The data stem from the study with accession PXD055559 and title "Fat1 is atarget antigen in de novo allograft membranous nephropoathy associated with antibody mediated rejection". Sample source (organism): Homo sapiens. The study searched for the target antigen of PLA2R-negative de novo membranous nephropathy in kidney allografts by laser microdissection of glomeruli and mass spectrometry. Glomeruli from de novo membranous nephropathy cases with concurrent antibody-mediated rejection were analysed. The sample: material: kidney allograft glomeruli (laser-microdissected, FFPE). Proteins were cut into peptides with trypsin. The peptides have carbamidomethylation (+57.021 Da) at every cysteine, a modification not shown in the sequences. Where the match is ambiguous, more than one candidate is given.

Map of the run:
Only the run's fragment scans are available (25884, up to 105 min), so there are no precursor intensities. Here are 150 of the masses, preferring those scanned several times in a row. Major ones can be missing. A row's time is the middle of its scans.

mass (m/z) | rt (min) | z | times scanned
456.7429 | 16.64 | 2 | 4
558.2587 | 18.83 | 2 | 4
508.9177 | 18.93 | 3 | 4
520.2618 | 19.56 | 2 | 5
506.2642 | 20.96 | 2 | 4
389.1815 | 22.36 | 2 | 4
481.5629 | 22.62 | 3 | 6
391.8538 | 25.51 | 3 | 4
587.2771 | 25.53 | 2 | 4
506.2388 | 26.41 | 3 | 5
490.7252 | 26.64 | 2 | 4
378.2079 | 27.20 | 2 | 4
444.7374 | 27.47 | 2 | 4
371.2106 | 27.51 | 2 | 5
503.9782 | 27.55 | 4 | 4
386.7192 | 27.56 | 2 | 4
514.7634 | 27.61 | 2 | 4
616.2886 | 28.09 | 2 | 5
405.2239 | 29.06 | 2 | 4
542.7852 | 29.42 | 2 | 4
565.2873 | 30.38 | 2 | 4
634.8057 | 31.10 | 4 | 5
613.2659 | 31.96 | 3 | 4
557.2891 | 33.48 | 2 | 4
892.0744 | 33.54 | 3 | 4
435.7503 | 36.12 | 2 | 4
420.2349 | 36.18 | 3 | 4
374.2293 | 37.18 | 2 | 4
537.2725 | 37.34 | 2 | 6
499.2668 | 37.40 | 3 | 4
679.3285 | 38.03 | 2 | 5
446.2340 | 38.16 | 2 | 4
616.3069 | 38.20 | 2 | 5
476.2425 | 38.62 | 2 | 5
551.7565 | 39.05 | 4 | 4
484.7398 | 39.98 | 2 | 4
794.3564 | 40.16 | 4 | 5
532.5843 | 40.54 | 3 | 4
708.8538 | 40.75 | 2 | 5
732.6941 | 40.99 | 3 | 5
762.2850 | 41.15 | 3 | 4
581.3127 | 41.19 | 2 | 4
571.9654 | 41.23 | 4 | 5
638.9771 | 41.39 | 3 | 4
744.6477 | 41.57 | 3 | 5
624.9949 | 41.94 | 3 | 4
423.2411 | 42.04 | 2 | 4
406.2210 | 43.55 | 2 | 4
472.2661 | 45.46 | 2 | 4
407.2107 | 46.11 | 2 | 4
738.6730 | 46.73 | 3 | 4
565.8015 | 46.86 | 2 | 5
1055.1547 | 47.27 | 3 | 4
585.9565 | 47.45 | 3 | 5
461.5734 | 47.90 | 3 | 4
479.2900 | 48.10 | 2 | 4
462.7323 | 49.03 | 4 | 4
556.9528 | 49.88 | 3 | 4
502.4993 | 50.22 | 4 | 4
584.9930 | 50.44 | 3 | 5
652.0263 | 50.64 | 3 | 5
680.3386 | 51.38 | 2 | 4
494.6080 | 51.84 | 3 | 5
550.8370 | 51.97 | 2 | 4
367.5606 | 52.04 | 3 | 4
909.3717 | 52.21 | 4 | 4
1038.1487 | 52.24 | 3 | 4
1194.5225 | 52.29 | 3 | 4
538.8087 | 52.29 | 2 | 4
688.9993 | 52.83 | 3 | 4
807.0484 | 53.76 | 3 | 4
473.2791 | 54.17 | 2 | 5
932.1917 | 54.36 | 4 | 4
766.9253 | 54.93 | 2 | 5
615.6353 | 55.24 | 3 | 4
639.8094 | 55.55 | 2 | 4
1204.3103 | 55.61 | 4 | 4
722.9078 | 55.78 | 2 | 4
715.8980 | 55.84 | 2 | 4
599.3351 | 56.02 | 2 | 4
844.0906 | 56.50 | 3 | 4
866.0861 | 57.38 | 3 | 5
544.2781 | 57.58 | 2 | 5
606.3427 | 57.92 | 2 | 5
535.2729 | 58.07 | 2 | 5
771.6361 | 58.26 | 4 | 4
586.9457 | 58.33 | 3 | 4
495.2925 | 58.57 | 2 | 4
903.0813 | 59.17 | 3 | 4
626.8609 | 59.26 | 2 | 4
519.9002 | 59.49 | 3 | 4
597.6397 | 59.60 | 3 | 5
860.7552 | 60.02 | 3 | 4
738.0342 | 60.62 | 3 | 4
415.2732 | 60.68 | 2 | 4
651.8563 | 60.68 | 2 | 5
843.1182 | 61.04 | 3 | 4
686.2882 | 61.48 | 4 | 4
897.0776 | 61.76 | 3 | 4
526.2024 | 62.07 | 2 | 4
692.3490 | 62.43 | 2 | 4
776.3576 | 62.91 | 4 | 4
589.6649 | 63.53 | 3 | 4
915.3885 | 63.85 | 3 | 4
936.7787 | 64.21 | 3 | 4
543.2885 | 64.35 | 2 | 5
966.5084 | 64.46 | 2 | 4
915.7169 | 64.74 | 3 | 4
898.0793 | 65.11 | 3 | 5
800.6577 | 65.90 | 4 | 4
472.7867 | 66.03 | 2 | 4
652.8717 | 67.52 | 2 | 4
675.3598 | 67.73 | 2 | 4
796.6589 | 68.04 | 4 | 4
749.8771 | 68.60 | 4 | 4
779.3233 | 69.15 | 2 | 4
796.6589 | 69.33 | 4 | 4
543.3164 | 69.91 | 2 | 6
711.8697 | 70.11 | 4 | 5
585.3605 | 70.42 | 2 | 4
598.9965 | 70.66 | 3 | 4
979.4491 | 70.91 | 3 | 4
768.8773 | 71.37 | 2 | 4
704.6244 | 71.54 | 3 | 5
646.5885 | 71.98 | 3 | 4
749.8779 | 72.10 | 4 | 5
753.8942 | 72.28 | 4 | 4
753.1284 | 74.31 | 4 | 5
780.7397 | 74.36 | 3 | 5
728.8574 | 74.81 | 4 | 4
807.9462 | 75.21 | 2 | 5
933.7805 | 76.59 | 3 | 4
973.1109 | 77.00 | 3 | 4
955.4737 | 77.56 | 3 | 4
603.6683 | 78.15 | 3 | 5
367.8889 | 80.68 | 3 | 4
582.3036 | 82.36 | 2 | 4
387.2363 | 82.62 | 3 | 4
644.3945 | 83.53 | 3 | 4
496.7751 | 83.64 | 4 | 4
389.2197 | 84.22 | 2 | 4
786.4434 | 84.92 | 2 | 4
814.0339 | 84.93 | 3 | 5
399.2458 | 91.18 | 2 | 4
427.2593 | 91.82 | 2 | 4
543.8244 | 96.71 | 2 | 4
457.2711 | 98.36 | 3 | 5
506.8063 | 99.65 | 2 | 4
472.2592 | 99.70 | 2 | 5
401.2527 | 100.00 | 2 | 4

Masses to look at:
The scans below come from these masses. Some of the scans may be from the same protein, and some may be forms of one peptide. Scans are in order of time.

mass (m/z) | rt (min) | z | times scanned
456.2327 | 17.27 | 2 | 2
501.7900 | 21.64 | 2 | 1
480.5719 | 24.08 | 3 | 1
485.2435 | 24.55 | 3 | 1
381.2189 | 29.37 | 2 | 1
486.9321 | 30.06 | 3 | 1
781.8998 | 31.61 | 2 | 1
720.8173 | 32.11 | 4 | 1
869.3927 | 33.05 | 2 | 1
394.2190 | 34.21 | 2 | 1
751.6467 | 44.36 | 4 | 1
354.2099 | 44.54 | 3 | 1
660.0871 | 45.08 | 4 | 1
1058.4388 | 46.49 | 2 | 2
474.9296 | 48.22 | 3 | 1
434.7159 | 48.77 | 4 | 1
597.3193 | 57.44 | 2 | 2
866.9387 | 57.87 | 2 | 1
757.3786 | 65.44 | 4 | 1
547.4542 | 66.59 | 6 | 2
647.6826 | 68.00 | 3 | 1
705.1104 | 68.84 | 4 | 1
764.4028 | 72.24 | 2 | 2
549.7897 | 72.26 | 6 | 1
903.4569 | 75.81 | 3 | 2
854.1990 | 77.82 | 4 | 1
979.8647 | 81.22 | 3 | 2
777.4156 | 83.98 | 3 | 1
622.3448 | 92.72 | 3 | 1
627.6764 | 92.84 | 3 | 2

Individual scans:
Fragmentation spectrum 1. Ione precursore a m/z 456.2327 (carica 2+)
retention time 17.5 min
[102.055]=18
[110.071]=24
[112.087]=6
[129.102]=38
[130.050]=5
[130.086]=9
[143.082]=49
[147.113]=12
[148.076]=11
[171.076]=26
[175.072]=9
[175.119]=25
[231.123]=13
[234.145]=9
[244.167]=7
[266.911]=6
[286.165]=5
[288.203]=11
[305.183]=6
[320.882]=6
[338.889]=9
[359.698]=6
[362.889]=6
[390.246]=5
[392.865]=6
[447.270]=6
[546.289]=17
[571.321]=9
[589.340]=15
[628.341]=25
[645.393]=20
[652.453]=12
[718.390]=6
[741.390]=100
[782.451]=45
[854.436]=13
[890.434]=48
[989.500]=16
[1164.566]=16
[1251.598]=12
Possible peptides: {"GP[+15.9949]P[+15.9949]GP[+15.9949]P[+15.9949]GIR": "very weak, 35%", "GP[+15.9949]P[+15.9949]GP[+15.9949]P[+15.9949]GLR": "very weak, 35%"}
Protein: Collagen alpha-2(I) chain (COL1A2, P08123) (or a close relative), if the peptide is right
Annotation for the first candidate:
y1 175.119
y2 288.203
y5 571.321
y5++ 286.165
y6 628.341
y7 741.390
y8 854.436
b2 171.076
a2 143.082
imm R-NH3 112.087

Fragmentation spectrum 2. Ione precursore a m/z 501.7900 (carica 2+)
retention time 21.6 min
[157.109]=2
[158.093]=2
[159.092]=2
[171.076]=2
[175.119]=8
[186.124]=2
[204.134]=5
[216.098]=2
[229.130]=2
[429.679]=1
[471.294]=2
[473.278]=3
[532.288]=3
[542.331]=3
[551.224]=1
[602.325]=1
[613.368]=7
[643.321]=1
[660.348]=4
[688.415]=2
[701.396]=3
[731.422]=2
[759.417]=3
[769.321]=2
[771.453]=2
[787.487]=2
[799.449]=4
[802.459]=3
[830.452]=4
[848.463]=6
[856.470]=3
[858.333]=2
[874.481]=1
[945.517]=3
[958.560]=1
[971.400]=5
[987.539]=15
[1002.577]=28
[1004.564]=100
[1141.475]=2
Possible peptides: {"TNVK[+28.0313]AAWGK": "weak, 40%"}
Protein: Hemoglobin subunit alpha (HBA1, P69905) (or a close relative), if the peptide is right
Annotation:
y2 204.134
y5 532.288
y6 688.415
y7 787.487
b2 216.098
b4 471.294
b5 542.331
b6 613.368
b7 799.449
b8 856.470
y2-H2O 186.124
a7 771.453
precursor 1002.577
imm W 159.092

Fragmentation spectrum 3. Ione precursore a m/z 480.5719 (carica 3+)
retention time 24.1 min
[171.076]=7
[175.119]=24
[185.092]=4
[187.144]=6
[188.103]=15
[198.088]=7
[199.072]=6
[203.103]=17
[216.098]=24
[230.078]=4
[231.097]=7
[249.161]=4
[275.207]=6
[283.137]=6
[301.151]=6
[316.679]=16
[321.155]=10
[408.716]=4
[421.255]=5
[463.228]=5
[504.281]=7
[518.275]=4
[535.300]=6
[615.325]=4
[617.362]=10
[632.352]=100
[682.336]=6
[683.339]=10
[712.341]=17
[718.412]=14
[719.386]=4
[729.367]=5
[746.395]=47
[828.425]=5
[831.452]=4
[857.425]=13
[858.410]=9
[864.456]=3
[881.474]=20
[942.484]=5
Possible peptides: {"TEGDGVYTLNDKK": "very strong, 99%"}
Protein: Haptoglobin (HP, P00738) (or a close relative)
Annotation:
y2 275.207
y4 504.281
y5 617.362
y6 718.412
y7 881.474
b2 231.097
y7-NH3 864.456
a2 203.103
Probably co-isolated: NTNPNFVR (2+), giving y1 175.119, b2 216.098, y3 421.255, y4 535.300, y5 632.352, y6 746.395

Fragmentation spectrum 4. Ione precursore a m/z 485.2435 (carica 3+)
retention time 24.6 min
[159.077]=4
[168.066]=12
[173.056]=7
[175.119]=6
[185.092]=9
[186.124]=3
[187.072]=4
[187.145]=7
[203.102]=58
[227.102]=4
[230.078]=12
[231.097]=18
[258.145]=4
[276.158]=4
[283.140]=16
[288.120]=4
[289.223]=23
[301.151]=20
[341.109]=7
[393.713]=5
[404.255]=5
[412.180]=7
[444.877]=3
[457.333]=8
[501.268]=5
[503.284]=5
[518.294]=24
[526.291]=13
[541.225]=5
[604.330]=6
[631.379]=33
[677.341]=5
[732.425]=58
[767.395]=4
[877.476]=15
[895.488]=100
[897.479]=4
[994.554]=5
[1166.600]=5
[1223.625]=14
Relative to scan 3, this peptide measures about 14.01 Da heavier. The peaks in common include that scan's b2. Shifted by that mass: scan 3's y2 to 289.223, y4 to 518.294, y5 to 631.379, y6 to 732.425, y7 to 895.488.
Possible peptides: {"TEGDGVYTLNDK[+14.0157]K": "moderate, 80%", "TEGDGVYTLNDKK[+14.0157]": "very weak, 10%"}
Protein: Haptoglobin (HP, P00738) (or a close relative)
Annotation for the first candidate:
y2 289.223
y3 404.255
y4 518.294
y5 631.379
y6 732.425
y7 895.488
y8 994.554
y9++ 526.291
y10 1166.600
y11 1223.625
b2 231.097
b3 288.120
y4-NH3 501.268
y7-H2O 877.476
b6-H2O 541.225
a2 203.102
internal-EG-CO 159.077
internal-GD 173.056
internal-EG 187.072
internal-ND 230.078
internal-DK[+14.0157] 258.145

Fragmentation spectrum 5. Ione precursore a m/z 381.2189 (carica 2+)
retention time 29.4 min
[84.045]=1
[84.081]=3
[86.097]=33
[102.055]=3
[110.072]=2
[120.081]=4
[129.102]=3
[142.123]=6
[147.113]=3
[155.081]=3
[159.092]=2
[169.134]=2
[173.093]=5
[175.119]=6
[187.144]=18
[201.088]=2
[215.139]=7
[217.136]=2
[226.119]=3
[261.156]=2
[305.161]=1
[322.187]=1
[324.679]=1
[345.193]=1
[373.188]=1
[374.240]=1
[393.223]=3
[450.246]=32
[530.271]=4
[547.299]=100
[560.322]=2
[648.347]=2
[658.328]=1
Possible peptides: {"ITPGAFR": "very strong, 99%"}
Protein: Leucine-rich repeat-containing protein 15 (LRRC15, Q8TF66)
Annotation:
y1 175.119
y2 322.187
y3 393.223
y4 450.246
y5 547.299
y6 648.347
y6++ 324.679
b2 215.139
y2-NH3 305.161
y5-NH3 530.271
a2 187.144
internal-PG 155.081
internal-PGA 226.119
internal-PGAF 373.188
imm L/I 86.097
imm F 120.081

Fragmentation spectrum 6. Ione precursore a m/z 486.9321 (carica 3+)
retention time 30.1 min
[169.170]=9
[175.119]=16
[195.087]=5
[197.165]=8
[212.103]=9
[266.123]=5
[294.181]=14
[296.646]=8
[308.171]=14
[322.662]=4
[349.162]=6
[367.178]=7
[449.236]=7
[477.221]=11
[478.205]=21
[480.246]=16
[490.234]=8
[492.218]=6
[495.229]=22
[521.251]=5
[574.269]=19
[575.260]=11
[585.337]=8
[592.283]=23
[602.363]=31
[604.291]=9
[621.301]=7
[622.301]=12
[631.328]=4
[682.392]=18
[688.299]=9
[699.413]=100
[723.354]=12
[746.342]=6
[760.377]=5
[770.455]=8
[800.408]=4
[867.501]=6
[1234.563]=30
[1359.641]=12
Possible peptides: {"QTHQPPAPNSLIR": "very strong, 99%"}
Protein: Complement C1q subcomponent subunit C (C1QC, P02747)
Annotation:
y1 175.119
y5 602.363
y6 699.413
y7 770.455
y8 867.501
b3 367.178
b4 495.229
b5 592.283
b5++ 296.646
b7 760.377
y5-NH3 585.337
y6-NH3 682.392
b2-H2O 212.103
b3-H2O 349.162
b4-H2O 477.221
b4-NH3 478.205
b5-H2O 574.269
b5-NH3 575.260
b10-NH3++ 521.251
internal-HQ 266.123

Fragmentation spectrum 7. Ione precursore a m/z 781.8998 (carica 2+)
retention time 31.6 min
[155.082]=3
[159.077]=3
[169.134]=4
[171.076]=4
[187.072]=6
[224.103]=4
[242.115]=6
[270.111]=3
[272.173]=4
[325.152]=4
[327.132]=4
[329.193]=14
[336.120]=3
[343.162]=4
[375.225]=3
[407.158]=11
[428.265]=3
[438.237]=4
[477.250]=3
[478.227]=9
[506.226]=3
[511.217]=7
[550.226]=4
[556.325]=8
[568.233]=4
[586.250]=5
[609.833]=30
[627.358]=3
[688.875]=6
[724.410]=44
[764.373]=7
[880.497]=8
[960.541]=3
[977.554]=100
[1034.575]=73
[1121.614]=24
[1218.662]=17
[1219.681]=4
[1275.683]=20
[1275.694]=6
Possible peptides: {"GETGPSGPVGPAGAVGPR": "very strong, 99%"}
Protein: Collagen alpha-2(I) chain (COL1A2, P08123)
Annotation:
y2 272.173
y3 329.193
y4 428.265
y6 556.325
y7 627.358
y8 724.410
y10 880.497
y11 977.554
y12 1034.575
y13 1121.614
y14 1218.662
y14++ 609.833
y15 1275.683
y16++ 688.875
b2 187.072
b7 586.250
b3-H2O 270.111
b4-H2O 327.132
b6-H2O 511.217
b7-H2O 568.233
a2 159.077
internal-GP 155.082
internal-GPS-H2O 224.103
internal-GPS 242.115
internal-TGPS 343.162
internal-PSGPV 438.237

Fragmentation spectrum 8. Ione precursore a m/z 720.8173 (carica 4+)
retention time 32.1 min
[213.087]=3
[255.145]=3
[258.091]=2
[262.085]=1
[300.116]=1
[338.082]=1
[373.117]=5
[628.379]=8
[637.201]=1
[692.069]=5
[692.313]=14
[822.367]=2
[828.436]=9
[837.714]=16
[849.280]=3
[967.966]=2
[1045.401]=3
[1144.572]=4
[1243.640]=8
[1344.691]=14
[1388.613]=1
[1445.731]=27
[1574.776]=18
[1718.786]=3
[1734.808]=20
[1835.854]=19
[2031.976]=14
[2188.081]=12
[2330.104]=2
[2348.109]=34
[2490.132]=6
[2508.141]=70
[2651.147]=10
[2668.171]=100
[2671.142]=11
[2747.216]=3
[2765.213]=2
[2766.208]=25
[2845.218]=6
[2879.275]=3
Possible peptides: {"DPCCCRPVTCQ[+0.9840]TTVCRPVTCVPR": "strong, 95%"}
Protein: Keratin-associated protein 2-1 (KRTAP2-1, Q9BYU5) (or a close relative), a common contaminant
Annotation:
y7 828.436
y9 1144.572
y10 1243.640
y11 1344.691
y12 1445.731
y13 1574.776
y14 1734.808
y15 1835.854
y16++ 967.966
y17 2031.976
y18 2188.081
y19 2348.109
y20 2508.141
y21 2668.171
y22 2765.213
b2 213.087
b3 373.117
b6 849.280
b8 1045.401
y2-NH3 255.145
y19-H2O 2330.104
y20-H2O 2490.132
y21-NH3 2651.147
y22-H2O 2747.216
internal-PC 258.091
internal-TC 262.085
internal-CCCR 637.201

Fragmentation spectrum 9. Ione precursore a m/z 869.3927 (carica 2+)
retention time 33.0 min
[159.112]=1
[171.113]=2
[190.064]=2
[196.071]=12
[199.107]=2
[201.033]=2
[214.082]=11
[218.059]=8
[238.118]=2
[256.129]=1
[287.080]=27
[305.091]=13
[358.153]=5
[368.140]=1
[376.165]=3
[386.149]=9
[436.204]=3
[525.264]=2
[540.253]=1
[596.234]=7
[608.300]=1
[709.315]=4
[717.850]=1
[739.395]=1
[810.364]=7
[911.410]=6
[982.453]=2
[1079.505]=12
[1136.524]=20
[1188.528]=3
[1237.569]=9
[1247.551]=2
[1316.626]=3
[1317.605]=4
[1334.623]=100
Possible peptides: {"GCSVPTGPATTICSSDK": "very strong, 99%"}
Protein: Keratin-associated protein 3-3 (KRTAP3-3, Q9BYR6) (or a close relative), a common contaminant
Annotation:
y4 436.204
y5 596.234
y6 709.315
y7 810.364
y8 911.410
y9 982.453
y10 1079.505
y10++ 540.253
y11 1136.524
y12 1237.569
y13 1334.623
b2 218.059
b3 305.091
y13-NH3 1317.605
b3-H2O 287.080
b4-H2O 386.149
a2 190.064
internal-PT-CO 171.113
internal-PT 199.107
internal-PTG-H2O 238.118
internal-PTG 256.129
internal-PTGPAT 525.264

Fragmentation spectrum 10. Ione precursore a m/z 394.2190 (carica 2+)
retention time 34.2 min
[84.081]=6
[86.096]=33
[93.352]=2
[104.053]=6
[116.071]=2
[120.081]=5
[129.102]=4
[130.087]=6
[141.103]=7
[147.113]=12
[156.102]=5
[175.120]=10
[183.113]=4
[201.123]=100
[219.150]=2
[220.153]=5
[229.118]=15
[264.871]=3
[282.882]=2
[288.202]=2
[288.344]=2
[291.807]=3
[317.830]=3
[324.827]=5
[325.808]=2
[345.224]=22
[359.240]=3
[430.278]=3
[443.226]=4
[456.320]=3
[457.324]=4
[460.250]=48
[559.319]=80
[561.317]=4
Possible peptides: {"DLEAALR": "strong, 95%"}
Protein: Prolyl 3-hydroxylase 2 (P3H2, Q8IVL5)
Annotation:
y1 175.120
y2 288.202
y3 359.240
y4 430.278
y5 559.319
b2 229.118
a2 201.123
imm L/I 86.096

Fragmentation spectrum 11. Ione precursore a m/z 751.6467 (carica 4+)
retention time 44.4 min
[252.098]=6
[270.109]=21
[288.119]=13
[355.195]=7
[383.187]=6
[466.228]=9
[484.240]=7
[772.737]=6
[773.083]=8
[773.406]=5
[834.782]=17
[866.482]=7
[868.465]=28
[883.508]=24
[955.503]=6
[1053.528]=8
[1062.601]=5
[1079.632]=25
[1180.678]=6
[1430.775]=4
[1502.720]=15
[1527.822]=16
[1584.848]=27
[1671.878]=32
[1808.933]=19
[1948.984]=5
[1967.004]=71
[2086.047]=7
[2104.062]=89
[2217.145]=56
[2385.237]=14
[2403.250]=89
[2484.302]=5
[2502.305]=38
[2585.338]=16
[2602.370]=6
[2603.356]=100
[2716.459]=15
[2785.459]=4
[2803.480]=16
Possible peptides: {"EASITVSVLHGTHSGPSYTPVPGSTRPIR": "very strong, 99%"}
Protein: Basement membrane-specific heparan sulfate proteoglycan core protein (HSPG2, P98160)
Annotation:
y8 883.508
y10 1079.632
y11 1180.678
y13 1430.775
y14 1527.822
y15 1584.848
y16 1671.878
y17 1808.933
y18++ 955.503
y19 1967.004
y20 2104.062
y21 2217.145
y22+++ 772.737
y23 2403.250
y24 2502.305
y24+++ 834.782
y25 2603.356
y25+++ 868.465
y26 2716.459
y27 2803.480
b3 288.119
y8-NH3 866.482
y10-NH3 1062.601
y19-H2O 1948.984
y20-H2O 2086.047
y23-H2O 2385.237
y24-H2O 2484.302
y25-H2O 2585.338
y27-H2O 2785.459
b3-H2O 270.109
b4-H2O 383.187
b5-H2O 484.240

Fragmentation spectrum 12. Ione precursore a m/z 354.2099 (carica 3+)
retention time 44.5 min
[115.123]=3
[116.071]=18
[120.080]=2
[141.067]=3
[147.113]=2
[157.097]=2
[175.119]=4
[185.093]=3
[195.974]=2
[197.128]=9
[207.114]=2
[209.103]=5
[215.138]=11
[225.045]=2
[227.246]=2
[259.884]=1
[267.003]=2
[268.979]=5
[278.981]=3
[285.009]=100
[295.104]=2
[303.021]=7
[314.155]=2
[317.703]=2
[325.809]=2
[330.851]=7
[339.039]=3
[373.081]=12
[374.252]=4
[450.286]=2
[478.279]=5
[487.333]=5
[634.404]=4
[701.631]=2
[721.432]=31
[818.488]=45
Possible peptides: {"ELPSFLGK[+14.0157]R": "strong, 85%"}
Protein: Protein S100-A4 (S100A4, P26447)
Annotation:
y1 175.119
y3 374.252
y4 487.333
y5 634.404
y5++ 317.703
y6 721.432
y7 818.488
a2 215.138
imm F 120.080

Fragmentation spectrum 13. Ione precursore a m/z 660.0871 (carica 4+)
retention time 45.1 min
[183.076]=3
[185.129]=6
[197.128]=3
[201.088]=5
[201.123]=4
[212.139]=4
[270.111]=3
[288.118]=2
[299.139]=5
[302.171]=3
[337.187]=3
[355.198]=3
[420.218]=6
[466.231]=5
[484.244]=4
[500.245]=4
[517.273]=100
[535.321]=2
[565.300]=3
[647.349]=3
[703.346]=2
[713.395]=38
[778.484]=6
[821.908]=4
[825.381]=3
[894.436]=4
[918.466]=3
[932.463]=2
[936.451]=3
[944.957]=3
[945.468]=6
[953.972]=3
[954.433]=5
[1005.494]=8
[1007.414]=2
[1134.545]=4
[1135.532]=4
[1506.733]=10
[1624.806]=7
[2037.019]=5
Against scan 11, the neutral mass is about 366.24 Da lighter. Recurring here: that scan's b3. Shifted by that mass: scan 11's y8 to 517.273 (y5 here), y10 to 713.395 (y7 here), y23 to 2037.019 (y20 here).
Possible peptides: {"EASITVSVLHGTHSGPSYTPVPGSTR": "weak, 60%"}
Protein: Basement membrane-specific heparan sulfate proteoglycan core protein (HSPG2, P98160), if the peptide is right
Annotation:
y4 420.218
y5 517.273
y7 713.395
y20 2037.019
b2 201.088
b3 288.118
y5-NH3 500.245
b2-H2O 183.076
b3-H2O 270.111
b5-H2O 484.244
b17-H2O++ 821.908
b19-H2O++ 953.972
internal-PV 197.128
internal-SI 201.123
internal-SIT 302.171

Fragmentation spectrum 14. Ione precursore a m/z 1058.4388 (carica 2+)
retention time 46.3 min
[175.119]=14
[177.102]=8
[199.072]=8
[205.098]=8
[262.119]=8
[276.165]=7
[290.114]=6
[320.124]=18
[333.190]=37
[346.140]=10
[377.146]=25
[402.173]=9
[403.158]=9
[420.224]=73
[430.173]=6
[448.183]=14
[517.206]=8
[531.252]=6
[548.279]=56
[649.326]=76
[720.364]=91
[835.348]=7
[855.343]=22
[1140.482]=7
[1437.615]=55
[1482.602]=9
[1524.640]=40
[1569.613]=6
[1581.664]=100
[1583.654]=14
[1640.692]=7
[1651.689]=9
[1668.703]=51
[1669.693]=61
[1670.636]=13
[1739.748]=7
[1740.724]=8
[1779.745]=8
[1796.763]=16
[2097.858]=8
Possible peptides: no reliable match

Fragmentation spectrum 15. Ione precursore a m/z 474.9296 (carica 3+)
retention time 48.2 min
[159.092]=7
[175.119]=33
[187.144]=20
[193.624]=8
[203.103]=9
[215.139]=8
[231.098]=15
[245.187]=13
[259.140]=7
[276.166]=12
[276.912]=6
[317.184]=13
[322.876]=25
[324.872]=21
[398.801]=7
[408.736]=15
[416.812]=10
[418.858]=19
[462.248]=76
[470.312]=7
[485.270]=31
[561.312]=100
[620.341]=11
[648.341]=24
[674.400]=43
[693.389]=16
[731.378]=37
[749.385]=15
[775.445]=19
Possible peptides: {"SK[+14.0157]SPAYTLVWTR": "strong, 85%"}
Protein: Basement membrane-specific heparan sulfate proteoglycan core protein (HSPG2, P98160)
Annotation:
y1 175.119
y2 276.166
y3 462.248
y4 561.312
y5 674.400
y6 775.445
b3 317.184
b3++ 159.092
b5 485.270
b6 648.341
b7 749.385
y2-NH3 259.140
b7-H2O 731.378
a6 620.341
internal-TL-CO 187.144
internal-TL 215.139

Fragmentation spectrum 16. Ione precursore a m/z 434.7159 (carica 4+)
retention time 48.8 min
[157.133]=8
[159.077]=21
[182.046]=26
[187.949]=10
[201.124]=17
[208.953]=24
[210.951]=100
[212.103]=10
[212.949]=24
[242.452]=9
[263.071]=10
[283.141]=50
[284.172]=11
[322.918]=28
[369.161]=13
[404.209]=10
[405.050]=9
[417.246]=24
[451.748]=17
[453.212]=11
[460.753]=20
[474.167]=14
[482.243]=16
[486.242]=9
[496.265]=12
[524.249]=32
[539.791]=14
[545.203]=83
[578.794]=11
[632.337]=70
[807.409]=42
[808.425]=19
Possible peptides: {"DM[+15.9949]PNALSALSDLHAHK": "strong, 90%", "DMP[+15.9949]NALSALSDLHAHK": "very weak, 10%"}
Protein: Hemoglobin subunit alpha (HBA1, P69905) (or a close relative)
Annotation for the first candidate:
y2 284.172
y7 807.409
y7++ 404.209
y8++ 460.753
y9++ 496.265
y10++ 539.791
b2 263.071
b4 474.167
b5 545.203
y8-H2O++ 451.748
internal-PNA 283.141
internal-SDLH 453.212

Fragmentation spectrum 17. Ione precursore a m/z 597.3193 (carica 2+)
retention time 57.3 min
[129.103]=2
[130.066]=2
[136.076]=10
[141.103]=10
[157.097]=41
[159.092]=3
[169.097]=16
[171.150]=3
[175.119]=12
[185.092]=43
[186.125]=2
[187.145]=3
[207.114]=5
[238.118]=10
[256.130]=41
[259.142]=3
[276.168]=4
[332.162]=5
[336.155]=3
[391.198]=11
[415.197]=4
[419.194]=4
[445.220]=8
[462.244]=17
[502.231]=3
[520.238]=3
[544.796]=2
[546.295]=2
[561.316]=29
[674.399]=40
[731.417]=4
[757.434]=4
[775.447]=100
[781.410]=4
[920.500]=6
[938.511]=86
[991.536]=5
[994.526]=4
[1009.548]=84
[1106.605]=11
Compared with scan 15, the neutral mass is about 229.14 Da lighter. Shared peaks include scan 15's y1, y2, y3, y4, y5 and y6. Shifted by that mass: scan 15's b5 to 256.130 (b3 here), b6 to 419.194 (b4 here), b7 to 520.238 (b5 here).
Possible peptides: {"SPAYTLVWTR": "very strong, 99%"}
Protein: Basement membrane-specific heparan sulfate proteoglycan core protein (HSPG2, P98160)
Annotation:
y1 175.119
y2 276.168
y3 462.244
y4 561.316
y5 674.399
y6 775.447
y7 938.511
y8 1009.548
y9 1106.605
b2 185.092
b3 256.130
b4 419.194
b5 520.238
y2-NH3 259.142
y3-NH3 445.220
y6-H2O 757.434
y7-H2O 920.500
y8-H2O 991.536
y9-H2O++ 544.796
b3-H2O 238.118
b5-H2O 502.231
a2 157.097
a4 391.198
internal-PA-CO 141.103
internal-PA 169.097
internal-PAY 332.162
internal-AYT 336.155
internal-PAYTL 546.295
imm Y 136.076
imm W 159.092

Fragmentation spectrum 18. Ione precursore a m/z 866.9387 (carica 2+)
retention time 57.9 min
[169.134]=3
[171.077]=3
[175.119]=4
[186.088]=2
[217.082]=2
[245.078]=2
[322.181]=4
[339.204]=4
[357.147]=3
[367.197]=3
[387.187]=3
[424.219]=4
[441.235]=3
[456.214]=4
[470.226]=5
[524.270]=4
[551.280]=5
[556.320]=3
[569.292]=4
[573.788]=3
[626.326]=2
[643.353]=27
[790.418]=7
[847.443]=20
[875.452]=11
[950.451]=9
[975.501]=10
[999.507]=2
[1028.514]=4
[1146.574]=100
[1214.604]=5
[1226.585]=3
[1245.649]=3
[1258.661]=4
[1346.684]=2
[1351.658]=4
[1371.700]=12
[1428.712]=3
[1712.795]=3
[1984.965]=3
Possible peptides: {"LGTDTVPVCFSPANVR": "very strong, 99%"}
Protein: Leucine-rich repeat-containing protein 15 (LRRC15, Q8TF66)
Annotation:
y1 175.119
y5 556.320
y6 643.353
y7 790.418
y8 950.451
y10 1146.574
y10++ 573.788
y11 1245.649
y12 1346.684
b4 387.187
y6-NH3 626.326
b5-H2O 470.226
b6-H2O 569.292
internal-AN 186.088
internal-TD 217.082

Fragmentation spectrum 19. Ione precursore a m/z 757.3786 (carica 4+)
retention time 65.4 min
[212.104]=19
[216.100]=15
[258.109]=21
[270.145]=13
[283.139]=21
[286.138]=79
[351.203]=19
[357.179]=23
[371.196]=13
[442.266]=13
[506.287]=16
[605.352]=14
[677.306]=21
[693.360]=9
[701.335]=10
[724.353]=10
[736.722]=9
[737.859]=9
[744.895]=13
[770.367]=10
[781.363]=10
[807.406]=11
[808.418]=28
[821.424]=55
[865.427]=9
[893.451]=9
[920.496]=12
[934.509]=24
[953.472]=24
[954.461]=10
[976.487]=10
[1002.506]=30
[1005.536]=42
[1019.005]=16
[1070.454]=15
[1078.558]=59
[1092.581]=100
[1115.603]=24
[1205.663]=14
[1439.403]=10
Possible peptides: unassigned

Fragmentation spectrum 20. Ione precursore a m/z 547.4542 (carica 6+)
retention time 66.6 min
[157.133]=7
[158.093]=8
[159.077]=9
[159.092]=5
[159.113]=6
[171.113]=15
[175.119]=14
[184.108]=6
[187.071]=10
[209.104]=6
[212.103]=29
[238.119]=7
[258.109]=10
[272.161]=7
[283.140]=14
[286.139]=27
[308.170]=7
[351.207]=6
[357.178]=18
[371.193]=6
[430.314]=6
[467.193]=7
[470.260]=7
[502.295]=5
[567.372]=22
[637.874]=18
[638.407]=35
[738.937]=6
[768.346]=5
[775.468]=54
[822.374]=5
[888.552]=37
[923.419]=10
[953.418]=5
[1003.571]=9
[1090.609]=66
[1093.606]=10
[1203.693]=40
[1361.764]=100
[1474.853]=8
Possible peptides: {"VADALTNAVAHVDDMPNALSALSDLHAHK[+14.0157]LR": "strong, 85%"}
Protein: Hemoglobin subunit alpha (HBA1, P69905) (or a close relative)
Annotation:
y1 175.119
y3 430.314
y4 567.372
y5 638.407
y6 775.468
y7 888.552
y8 1003.571
y8++ 502.295
y9 1090.609
y10 1203.693
y11++ 637.874
y12 1361.764
y13 1474.853
b2 171.113
b3 286.139
b4 357.178
b5 470.260
y1-NH3 158.093
internal-SA 159.077
internal-PN-CO 184.108
internal-AD 187.071
internal-AH 209.104
internal-PN 212.103
internal-ADA 258.109
internal-ALS 272.161
internal-PNA 283.140
internal-VAH 308.170
internal-ADAL 371.193

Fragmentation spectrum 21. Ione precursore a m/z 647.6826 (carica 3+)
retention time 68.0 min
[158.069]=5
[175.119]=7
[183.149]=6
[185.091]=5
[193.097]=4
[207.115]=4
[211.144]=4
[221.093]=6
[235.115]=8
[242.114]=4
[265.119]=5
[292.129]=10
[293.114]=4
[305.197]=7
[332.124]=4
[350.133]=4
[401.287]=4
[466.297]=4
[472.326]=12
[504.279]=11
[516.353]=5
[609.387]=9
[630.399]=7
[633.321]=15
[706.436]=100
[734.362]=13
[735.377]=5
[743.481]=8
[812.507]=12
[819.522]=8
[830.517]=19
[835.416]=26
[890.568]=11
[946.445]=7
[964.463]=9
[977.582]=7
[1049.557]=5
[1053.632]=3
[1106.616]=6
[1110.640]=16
Possible peptides: {"K[+14.0157]LFIGGLSFETTEESLR": "strong, 85%"}
Protein: Heterogeneous nuclear ribonucleoproteins A2/B1 (HNRNPA2B1, P22626)
Annotation:
y1 175.119
y4 504.279
y5 633.321
y6 734.362
y7 835.416
y8 964.463
b4 516.353
b6 630.399
b7 743.481
b8 830.517
b9 977.582
b10 1106.616
y8-H2O 946.445
b8-H2O 812.507

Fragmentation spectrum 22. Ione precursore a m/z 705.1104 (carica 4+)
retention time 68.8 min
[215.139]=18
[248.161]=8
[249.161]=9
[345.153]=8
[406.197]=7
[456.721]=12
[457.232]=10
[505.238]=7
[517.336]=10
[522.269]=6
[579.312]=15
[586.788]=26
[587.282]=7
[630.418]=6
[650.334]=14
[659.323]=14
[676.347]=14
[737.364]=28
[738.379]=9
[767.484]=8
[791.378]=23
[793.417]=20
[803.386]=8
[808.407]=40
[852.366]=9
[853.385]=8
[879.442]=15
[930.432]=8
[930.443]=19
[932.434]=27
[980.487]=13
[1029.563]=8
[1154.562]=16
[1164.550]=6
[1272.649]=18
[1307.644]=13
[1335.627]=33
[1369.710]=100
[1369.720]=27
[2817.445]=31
Possible peptides: {"ELQLHGN[+0.9840]HLEYIPDGAFDHLVGLTK": "moderate, 70%", "ELQ[+0.9840]LHGNHLEYIPDGAFDHLVGLTK": "very weak, 20%"}
Protein: Leucine-rich repeat-containing protein 15 (LRRC15, Q8TF66)
Annotation for the first candidate:
y2 248.161
y5 517.336
y6 630.418
y7 767.484
y9 1029.563
y11++ 579.312
y12 1272.649
y13 1369.710
b8 930.443
b9++ 522.269
b10++ 586.788
b11 1335.627
y13-H2O++ 676.347
y16-NH3++ 879.442
b8-H2O++ 456.721
b10-H2O 1154.562
b11-H2O++ 659.323
a2 215.139
a11 1307.644
internal-LEY 406.197

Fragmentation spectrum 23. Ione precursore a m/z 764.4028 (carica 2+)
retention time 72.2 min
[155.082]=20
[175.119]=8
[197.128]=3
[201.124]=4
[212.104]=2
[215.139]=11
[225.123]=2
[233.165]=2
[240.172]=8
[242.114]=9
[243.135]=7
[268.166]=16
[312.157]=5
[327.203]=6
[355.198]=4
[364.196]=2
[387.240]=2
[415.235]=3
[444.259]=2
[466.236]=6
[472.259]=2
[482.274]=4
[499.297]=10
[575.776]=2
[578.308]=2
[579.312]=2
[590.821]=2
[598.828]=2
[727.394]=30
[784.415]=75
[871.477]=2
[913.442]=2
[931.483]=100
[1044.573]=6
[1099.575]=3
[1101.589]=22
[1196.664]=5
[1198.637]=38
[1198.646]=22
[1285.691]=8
Possible peptides: {"ELSPGIFGPMPNLR": "very strong, 99%"}
Protein: Leucine-rich repeat-containing protein 15 (LRRC15, Q8TF66)
Annotation:
y1 175.119
y4 499.297
y6 727.394
y7 784.415
y8 931.483
y9 1044.573
y10 1101.589
y11 1198.637
y12 1285.691
b2 243.135
y4-NH3 482.274
b2-H2O 225.123
b3-H2O 312.157
b6-H2O 579.312
a2 215.139
internal-PG 155.082
internal-LS 201.124
internal-PN 212.104
internal-SPG 242.114
internal-PGI 268.166
internal-LSPG 355.198
internal-PGIF 415.235
internal-PGIFG 472.259

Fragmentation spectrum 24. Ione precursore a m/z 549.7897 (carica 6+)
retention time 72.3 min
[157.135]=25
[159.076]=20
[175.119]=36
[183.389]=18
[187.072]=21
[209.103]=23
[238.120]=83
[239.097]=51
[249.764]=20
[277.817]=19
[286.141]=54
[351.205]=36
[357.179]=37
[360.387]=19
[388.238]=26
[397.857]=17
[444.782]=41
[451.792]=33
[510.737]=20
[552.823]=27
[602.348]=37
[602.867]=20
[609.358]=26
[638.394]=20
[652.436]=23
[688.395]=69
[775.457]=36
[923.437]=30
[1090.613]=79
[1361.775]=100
Possible peptides: unknown

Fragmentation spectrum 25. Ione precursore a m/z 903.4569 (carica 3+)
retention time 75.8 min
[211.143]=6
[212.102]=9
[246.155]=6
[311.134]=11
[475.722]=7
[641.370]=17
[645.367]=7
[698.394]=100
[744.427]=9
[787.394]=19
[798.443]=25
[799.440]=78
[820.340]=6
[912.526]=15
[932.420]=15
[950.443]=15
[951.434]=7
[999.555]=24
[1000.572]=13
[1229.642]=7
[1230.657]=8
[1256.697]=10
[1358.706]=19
Possible peptides: {"QGAACSVLYLTSVETESLTGPQAVAR": "strong, 90%"}
Protein: Tensin-2 (TNS2, Q63HR2)
Annotation:
y2 246.155
y6 641.370
y7 698.394
y8 799.440
y9 912.526
y10 999.555
y12 1229.642
b9 950.443
b4-NH3 311.134
b9-H2O 932.420

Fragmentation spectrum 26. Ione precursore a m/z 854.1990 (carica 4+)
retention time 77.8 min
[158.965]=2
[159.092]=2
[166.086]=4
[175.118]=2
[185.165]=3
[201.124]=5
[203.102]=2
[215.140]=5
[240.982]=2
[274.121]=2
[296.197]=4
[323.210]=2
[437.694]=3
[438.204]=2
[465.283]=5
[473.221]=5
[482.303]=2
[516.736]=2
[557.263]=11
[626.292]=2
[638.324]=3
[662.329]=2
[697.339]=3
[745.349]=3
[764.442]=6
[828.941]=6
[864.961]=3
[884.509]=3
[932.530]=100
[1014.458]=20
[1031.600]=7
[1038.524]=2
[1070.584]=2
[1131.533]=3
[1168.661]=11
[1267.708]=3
Possible peptides: {"VM[+15.9949]GSSGPLEASVLVTIEASGSSAVHVPAPGGAPPIR": "strong, 90%"}
Protein: Basement membrane-specific heparan sulfate proteoglycan core protein (HSPG2, P98160)
Annotation:
y1 175.118
y4 482.303
y8 764.442
y10 932.530
y11 1031.600
y12 1168.661
y13 1267.708
y18++ 828.941
b8 745.349
b12 1131.533
y4-NH3 465.283
b11-H2O 1014.458
internal-VT 201.124
internal-TI 215.140

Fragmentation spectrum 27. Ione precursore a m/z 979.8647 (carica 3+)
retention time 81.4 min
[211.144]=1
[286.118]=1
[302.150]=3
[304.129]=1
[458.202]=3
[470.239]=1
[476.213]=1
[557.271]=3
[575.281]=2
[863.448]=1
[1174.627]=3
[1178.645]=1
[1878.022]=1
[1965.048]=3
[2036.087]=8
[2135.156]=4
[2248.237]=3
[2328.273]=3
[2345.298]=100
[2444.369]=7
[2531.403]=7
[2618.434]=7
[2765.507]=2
Possible peptides: {"ATFSSVPLAASISAVSLE[+14.0157]VAQPGPSNR[+14.0157]PR": "very weak, 25%"}
Protein: Basement membrane-specific heparan sulfate proteoglycan core protein (HSPG2, P98160), if the peptide is right
Annotation:
y21 2135.156
y22 2248.237
y23 2345.298
y24 2444.369
y25 2531.403
y26 2618.434
y27 2765.507
y23-NH3 2328.273
b3-H2O 302.150
b5-H2O 476.213
b6-H2O 575.281
internal-PL 211.144

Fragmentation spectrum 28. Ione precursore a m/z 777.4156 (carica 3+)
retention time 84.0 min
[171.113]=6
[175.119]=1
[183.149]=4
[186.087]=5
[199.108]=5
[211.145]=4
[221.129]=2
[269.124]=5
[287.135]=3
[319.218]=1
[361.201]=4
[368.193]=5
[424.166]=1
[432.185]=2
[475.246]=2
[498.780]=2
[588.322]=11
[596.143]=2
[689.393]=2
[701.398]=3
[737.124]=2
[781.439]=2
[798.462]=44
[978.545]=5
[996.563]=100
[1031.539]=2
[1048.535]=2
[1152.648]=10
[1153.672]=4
Possible peptides: {"GQTVTFTCVAIGVPTPIINWR": "very strong, 99%"}
Protein: Basement membrane-specific heparan sulfate proteoglycan core protein (HSPG2, P98160)
Annotation:
y1 175.119
y2 361.201
y3 475.246
y4 588.322
y5 701.398
y6 798.462
y8 996.563
y8++ 498.780
y10 1152.648
b2 186.087
b3 287.135
y6-NH3 781.439
y8-H2O 978.545
b3-H2O 269.124
b4-H2O 368.193
internal-VA 171.113
internal-PI-CO 183.149
internal-PT 199.108
internal-PI 211.145

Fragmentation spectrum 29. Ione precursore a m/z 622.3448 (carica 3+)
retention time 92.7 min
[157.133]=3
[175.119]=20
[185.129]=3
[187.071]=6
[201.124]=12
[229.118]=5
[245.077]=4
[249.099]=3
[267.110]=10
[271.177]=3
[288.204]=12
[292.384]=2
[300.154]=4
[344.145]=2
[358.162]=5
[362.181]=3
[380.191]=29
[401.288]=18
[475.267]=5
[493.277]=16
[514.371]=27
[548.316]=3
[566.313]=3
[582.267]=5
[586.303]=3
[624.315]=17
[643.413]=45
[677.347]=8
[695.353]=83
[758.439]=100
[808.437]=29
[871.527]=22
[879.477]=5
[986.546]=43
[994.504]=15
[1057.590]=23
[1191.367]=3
Possible peptides: {"EHLLMALADLDELLIR": "very strong, 99%"}
Protein: Basement membrane-specific heparan sulfate proteoglycan core protein (HSPG2, P98160)
Annotation:
y1 175.119
y2 288.204
y3 401.288
y4 514.371
y5 643.413
y6 758.439
y7 871.527
y8 986.546
y9 1057.590
b2 267.110
b3 380.191
b4 493.277
b5 624.315
b6 695.353
b7 808.437
b8 879.477
b9 994.504
y2-NH3 271.177
b2-H2O 249.099
b3-H2O 362.181
b4-H2O 475.267
b6-H2O 677.347
internal-AL-CO 157.133
internal-AL 185.129
internal-AD 187.071
internal-DL-CO 201.124
internal-DL 229.118
internal-DE 245.077
internal-LAD 300.154
internal-DLD 344.145
internal-LDE 358.162

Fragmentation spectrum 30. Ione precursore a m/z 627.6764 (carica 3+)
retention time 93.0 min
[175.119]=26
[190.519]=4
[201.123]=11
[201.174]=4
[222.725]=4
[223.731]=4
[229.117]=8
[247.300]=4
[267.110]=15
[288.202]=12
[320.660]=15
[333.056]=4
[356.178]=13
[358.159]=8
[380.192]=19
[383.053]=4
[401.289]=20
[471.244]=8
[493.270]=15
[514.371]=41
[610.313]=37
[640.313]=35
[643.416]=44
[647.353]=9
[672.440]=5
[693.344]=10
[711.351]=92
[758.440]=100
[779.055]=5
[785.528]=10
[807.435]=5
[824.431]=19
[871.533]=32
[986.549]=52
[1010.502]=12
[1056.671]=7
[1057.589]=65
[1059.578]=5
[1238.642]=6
Relative to scan 29, the neutral mass is about 15.99 Da heavier. The peaks in common include scan 29's y2, y3, y4, y5, y6, y7, y8 and y9. Moved by the same mass: that scan's b5 to 640.313, b6 to 711.351, b7 to 824.431, b9 to 1010.502.
Possible peptides: {"EHLLM[+15.9949]ALADLDELLIR": "very strong, 98%"}
Protein: Basement membrane-specific heparan sulfate proteoglycan core protein (HSPG2, P98160)
Annotation:
y1 175.119
y2 288.202
y3 401.289
y4 514.371
y5 643.416
y6 758.440
y7 871.533
y8 986.549
y9 1057.589
b2 267.110
b3 380.192
b4 493.270
b5 640.313
b5++ 320.660
b6 711.351
b6++ 356.178
b7 824.431
b9 1010.502
b6-CH4SO 647.353
b6-H2O 693.344
b10-CH4SO 1059.578
internal-DL-CO 201.123
internal-DL 229.117
internal-LDE 358.159
internal-LDEL 471.244

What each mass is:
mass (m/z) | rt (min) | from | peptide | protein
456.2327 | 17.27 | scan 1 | GP[+15.9949]P[+15.9949]GP[+15.9949]P[+15.9949]GIR (only a guess) | COL1A2 (or a close relative), if the peptide is right
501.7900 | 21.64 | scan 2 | TNVK[+28.0313]AAWGK (only a guess) | HBA1 (or a close relative), if the peptide is right
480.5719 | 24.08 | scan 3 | TEGDGVYTLNDKK | HP (or a close relative)
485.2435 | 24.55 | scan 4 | TEGDGVYTLNDK[+14.0157]K (site uncertain) | HP (or a close relative)
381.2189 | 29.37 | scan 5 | ITPGAFR | LRRC15
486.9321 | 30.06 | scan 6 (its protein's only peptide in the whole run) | QTHQPPAPNSLIR | C1QC (rests on one peptide)
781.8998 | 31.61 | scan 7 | GETGPSGPVGPAGAVGPR | COL1A2
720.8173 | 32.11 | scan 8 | DPCCCRPVTCQ[+0.9840]TTVCRPVTCVPR | KRTAP2-1 (or a close relative), a contaminant
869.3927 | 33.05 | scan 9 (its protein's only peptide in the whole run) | GCSVPTGPATTICSSDK | KRTAP3-3 (or a close relative), a contaminant (rests on one peptide)
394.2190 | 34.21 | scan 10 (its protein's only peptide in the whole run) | DLEAALR | P3H2 (rests on one peptide)
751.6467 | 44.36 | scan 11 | EASITVSVLHGTHSGPSYTPVPGSTRPIR | HSPG2
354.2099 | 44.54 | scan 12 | ELPSFLGK[+14.0157]R | S100A4
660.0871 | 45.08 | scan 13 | EASITVSVLHGTHSGPSYTPVPGSTR (uncertain) | HSPG2, if the peptide is right
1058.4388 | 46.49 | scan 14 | unknown | -
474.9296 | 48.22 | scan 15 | SK[+14.0157]SPAYTLVWTR | HSPG2
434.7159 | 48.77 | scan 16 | DM[+15.9949]PNALSALSDLHAHK (site uncertain) | HBA1 (or a close relative)
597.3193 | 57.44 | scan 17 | SPAYTLVWTR | HSPG2
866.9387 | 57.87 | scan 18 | LGTDTVPVCFSPANVR | LRRC15
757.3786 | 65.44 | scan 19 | unknown | -
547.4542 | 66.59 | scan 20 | VADALTNAVAHVDDMPNALSALSDLHAHK[+14.0157]LR | HBA1 (or a close relative)
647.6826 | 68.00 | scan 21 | K[+14.0157]LFIGGLSFETTEESLR | HNRNPA2B1
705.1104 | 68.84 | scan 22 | ELQLHGN[+0.9840]HLEYIPDGAFDHLVGLTK (site uncertain) | LRRC15
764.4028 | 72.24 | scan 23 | ELSPGIFGPMPNLR | LRRC15
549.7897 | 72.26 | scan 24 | unknown | -
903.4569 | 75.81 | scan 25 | QGAACSVLYLTSVETESLTGPQAVAR | TNS2
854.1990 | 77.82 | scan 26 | VM[+15.9949]GSSGPLEASVLVTIEASGSSAVHVPAPGGAPPIR | HSPG2
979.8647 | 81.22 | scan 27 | ATFSSVPLAASISAVSLE[+14.0157]VAQPGPSNR[+14.0157]PR (only a guess) | HSPG2, if the peptide is right
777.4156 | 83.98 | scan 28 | GQTVTFTCVAIGVPTPIINWR | HSPG2
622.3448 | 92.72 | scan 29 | EHLLMALADLDELLIR | HSPG2
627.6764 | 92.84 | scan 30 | EHLLM[+15.9949]ALADLDELLIR | HSPG2

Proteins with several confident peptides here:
- Scans 5, 18, 22 and 23: 4 peptides of Leucine-rich repeat-containing protein 15 (LRRC15, Q8TF66). These scans cover residues 92-98, 153-177, 283-296 and 445-460 of its 581 residues.
- Scans 11, 15, 17, 26, 28, 29 and 30: 6 peptides of Basement membrane-specific heparan sulfate proteoglycan core protein (HSPG2, P98160). These scans cover residues 421-441, 1479-1494, 1797-1808, 2127-2155 and 2795-2830 of its 4391 residues. Scans 13 and 27 may belong here too.
- Scans 16 and 20: 2 peptides of Hemoglobin subunit alpha (HBA1, P69905). These scans cover residues 63-93 of its 142 residues. Scan 2 may belong here too.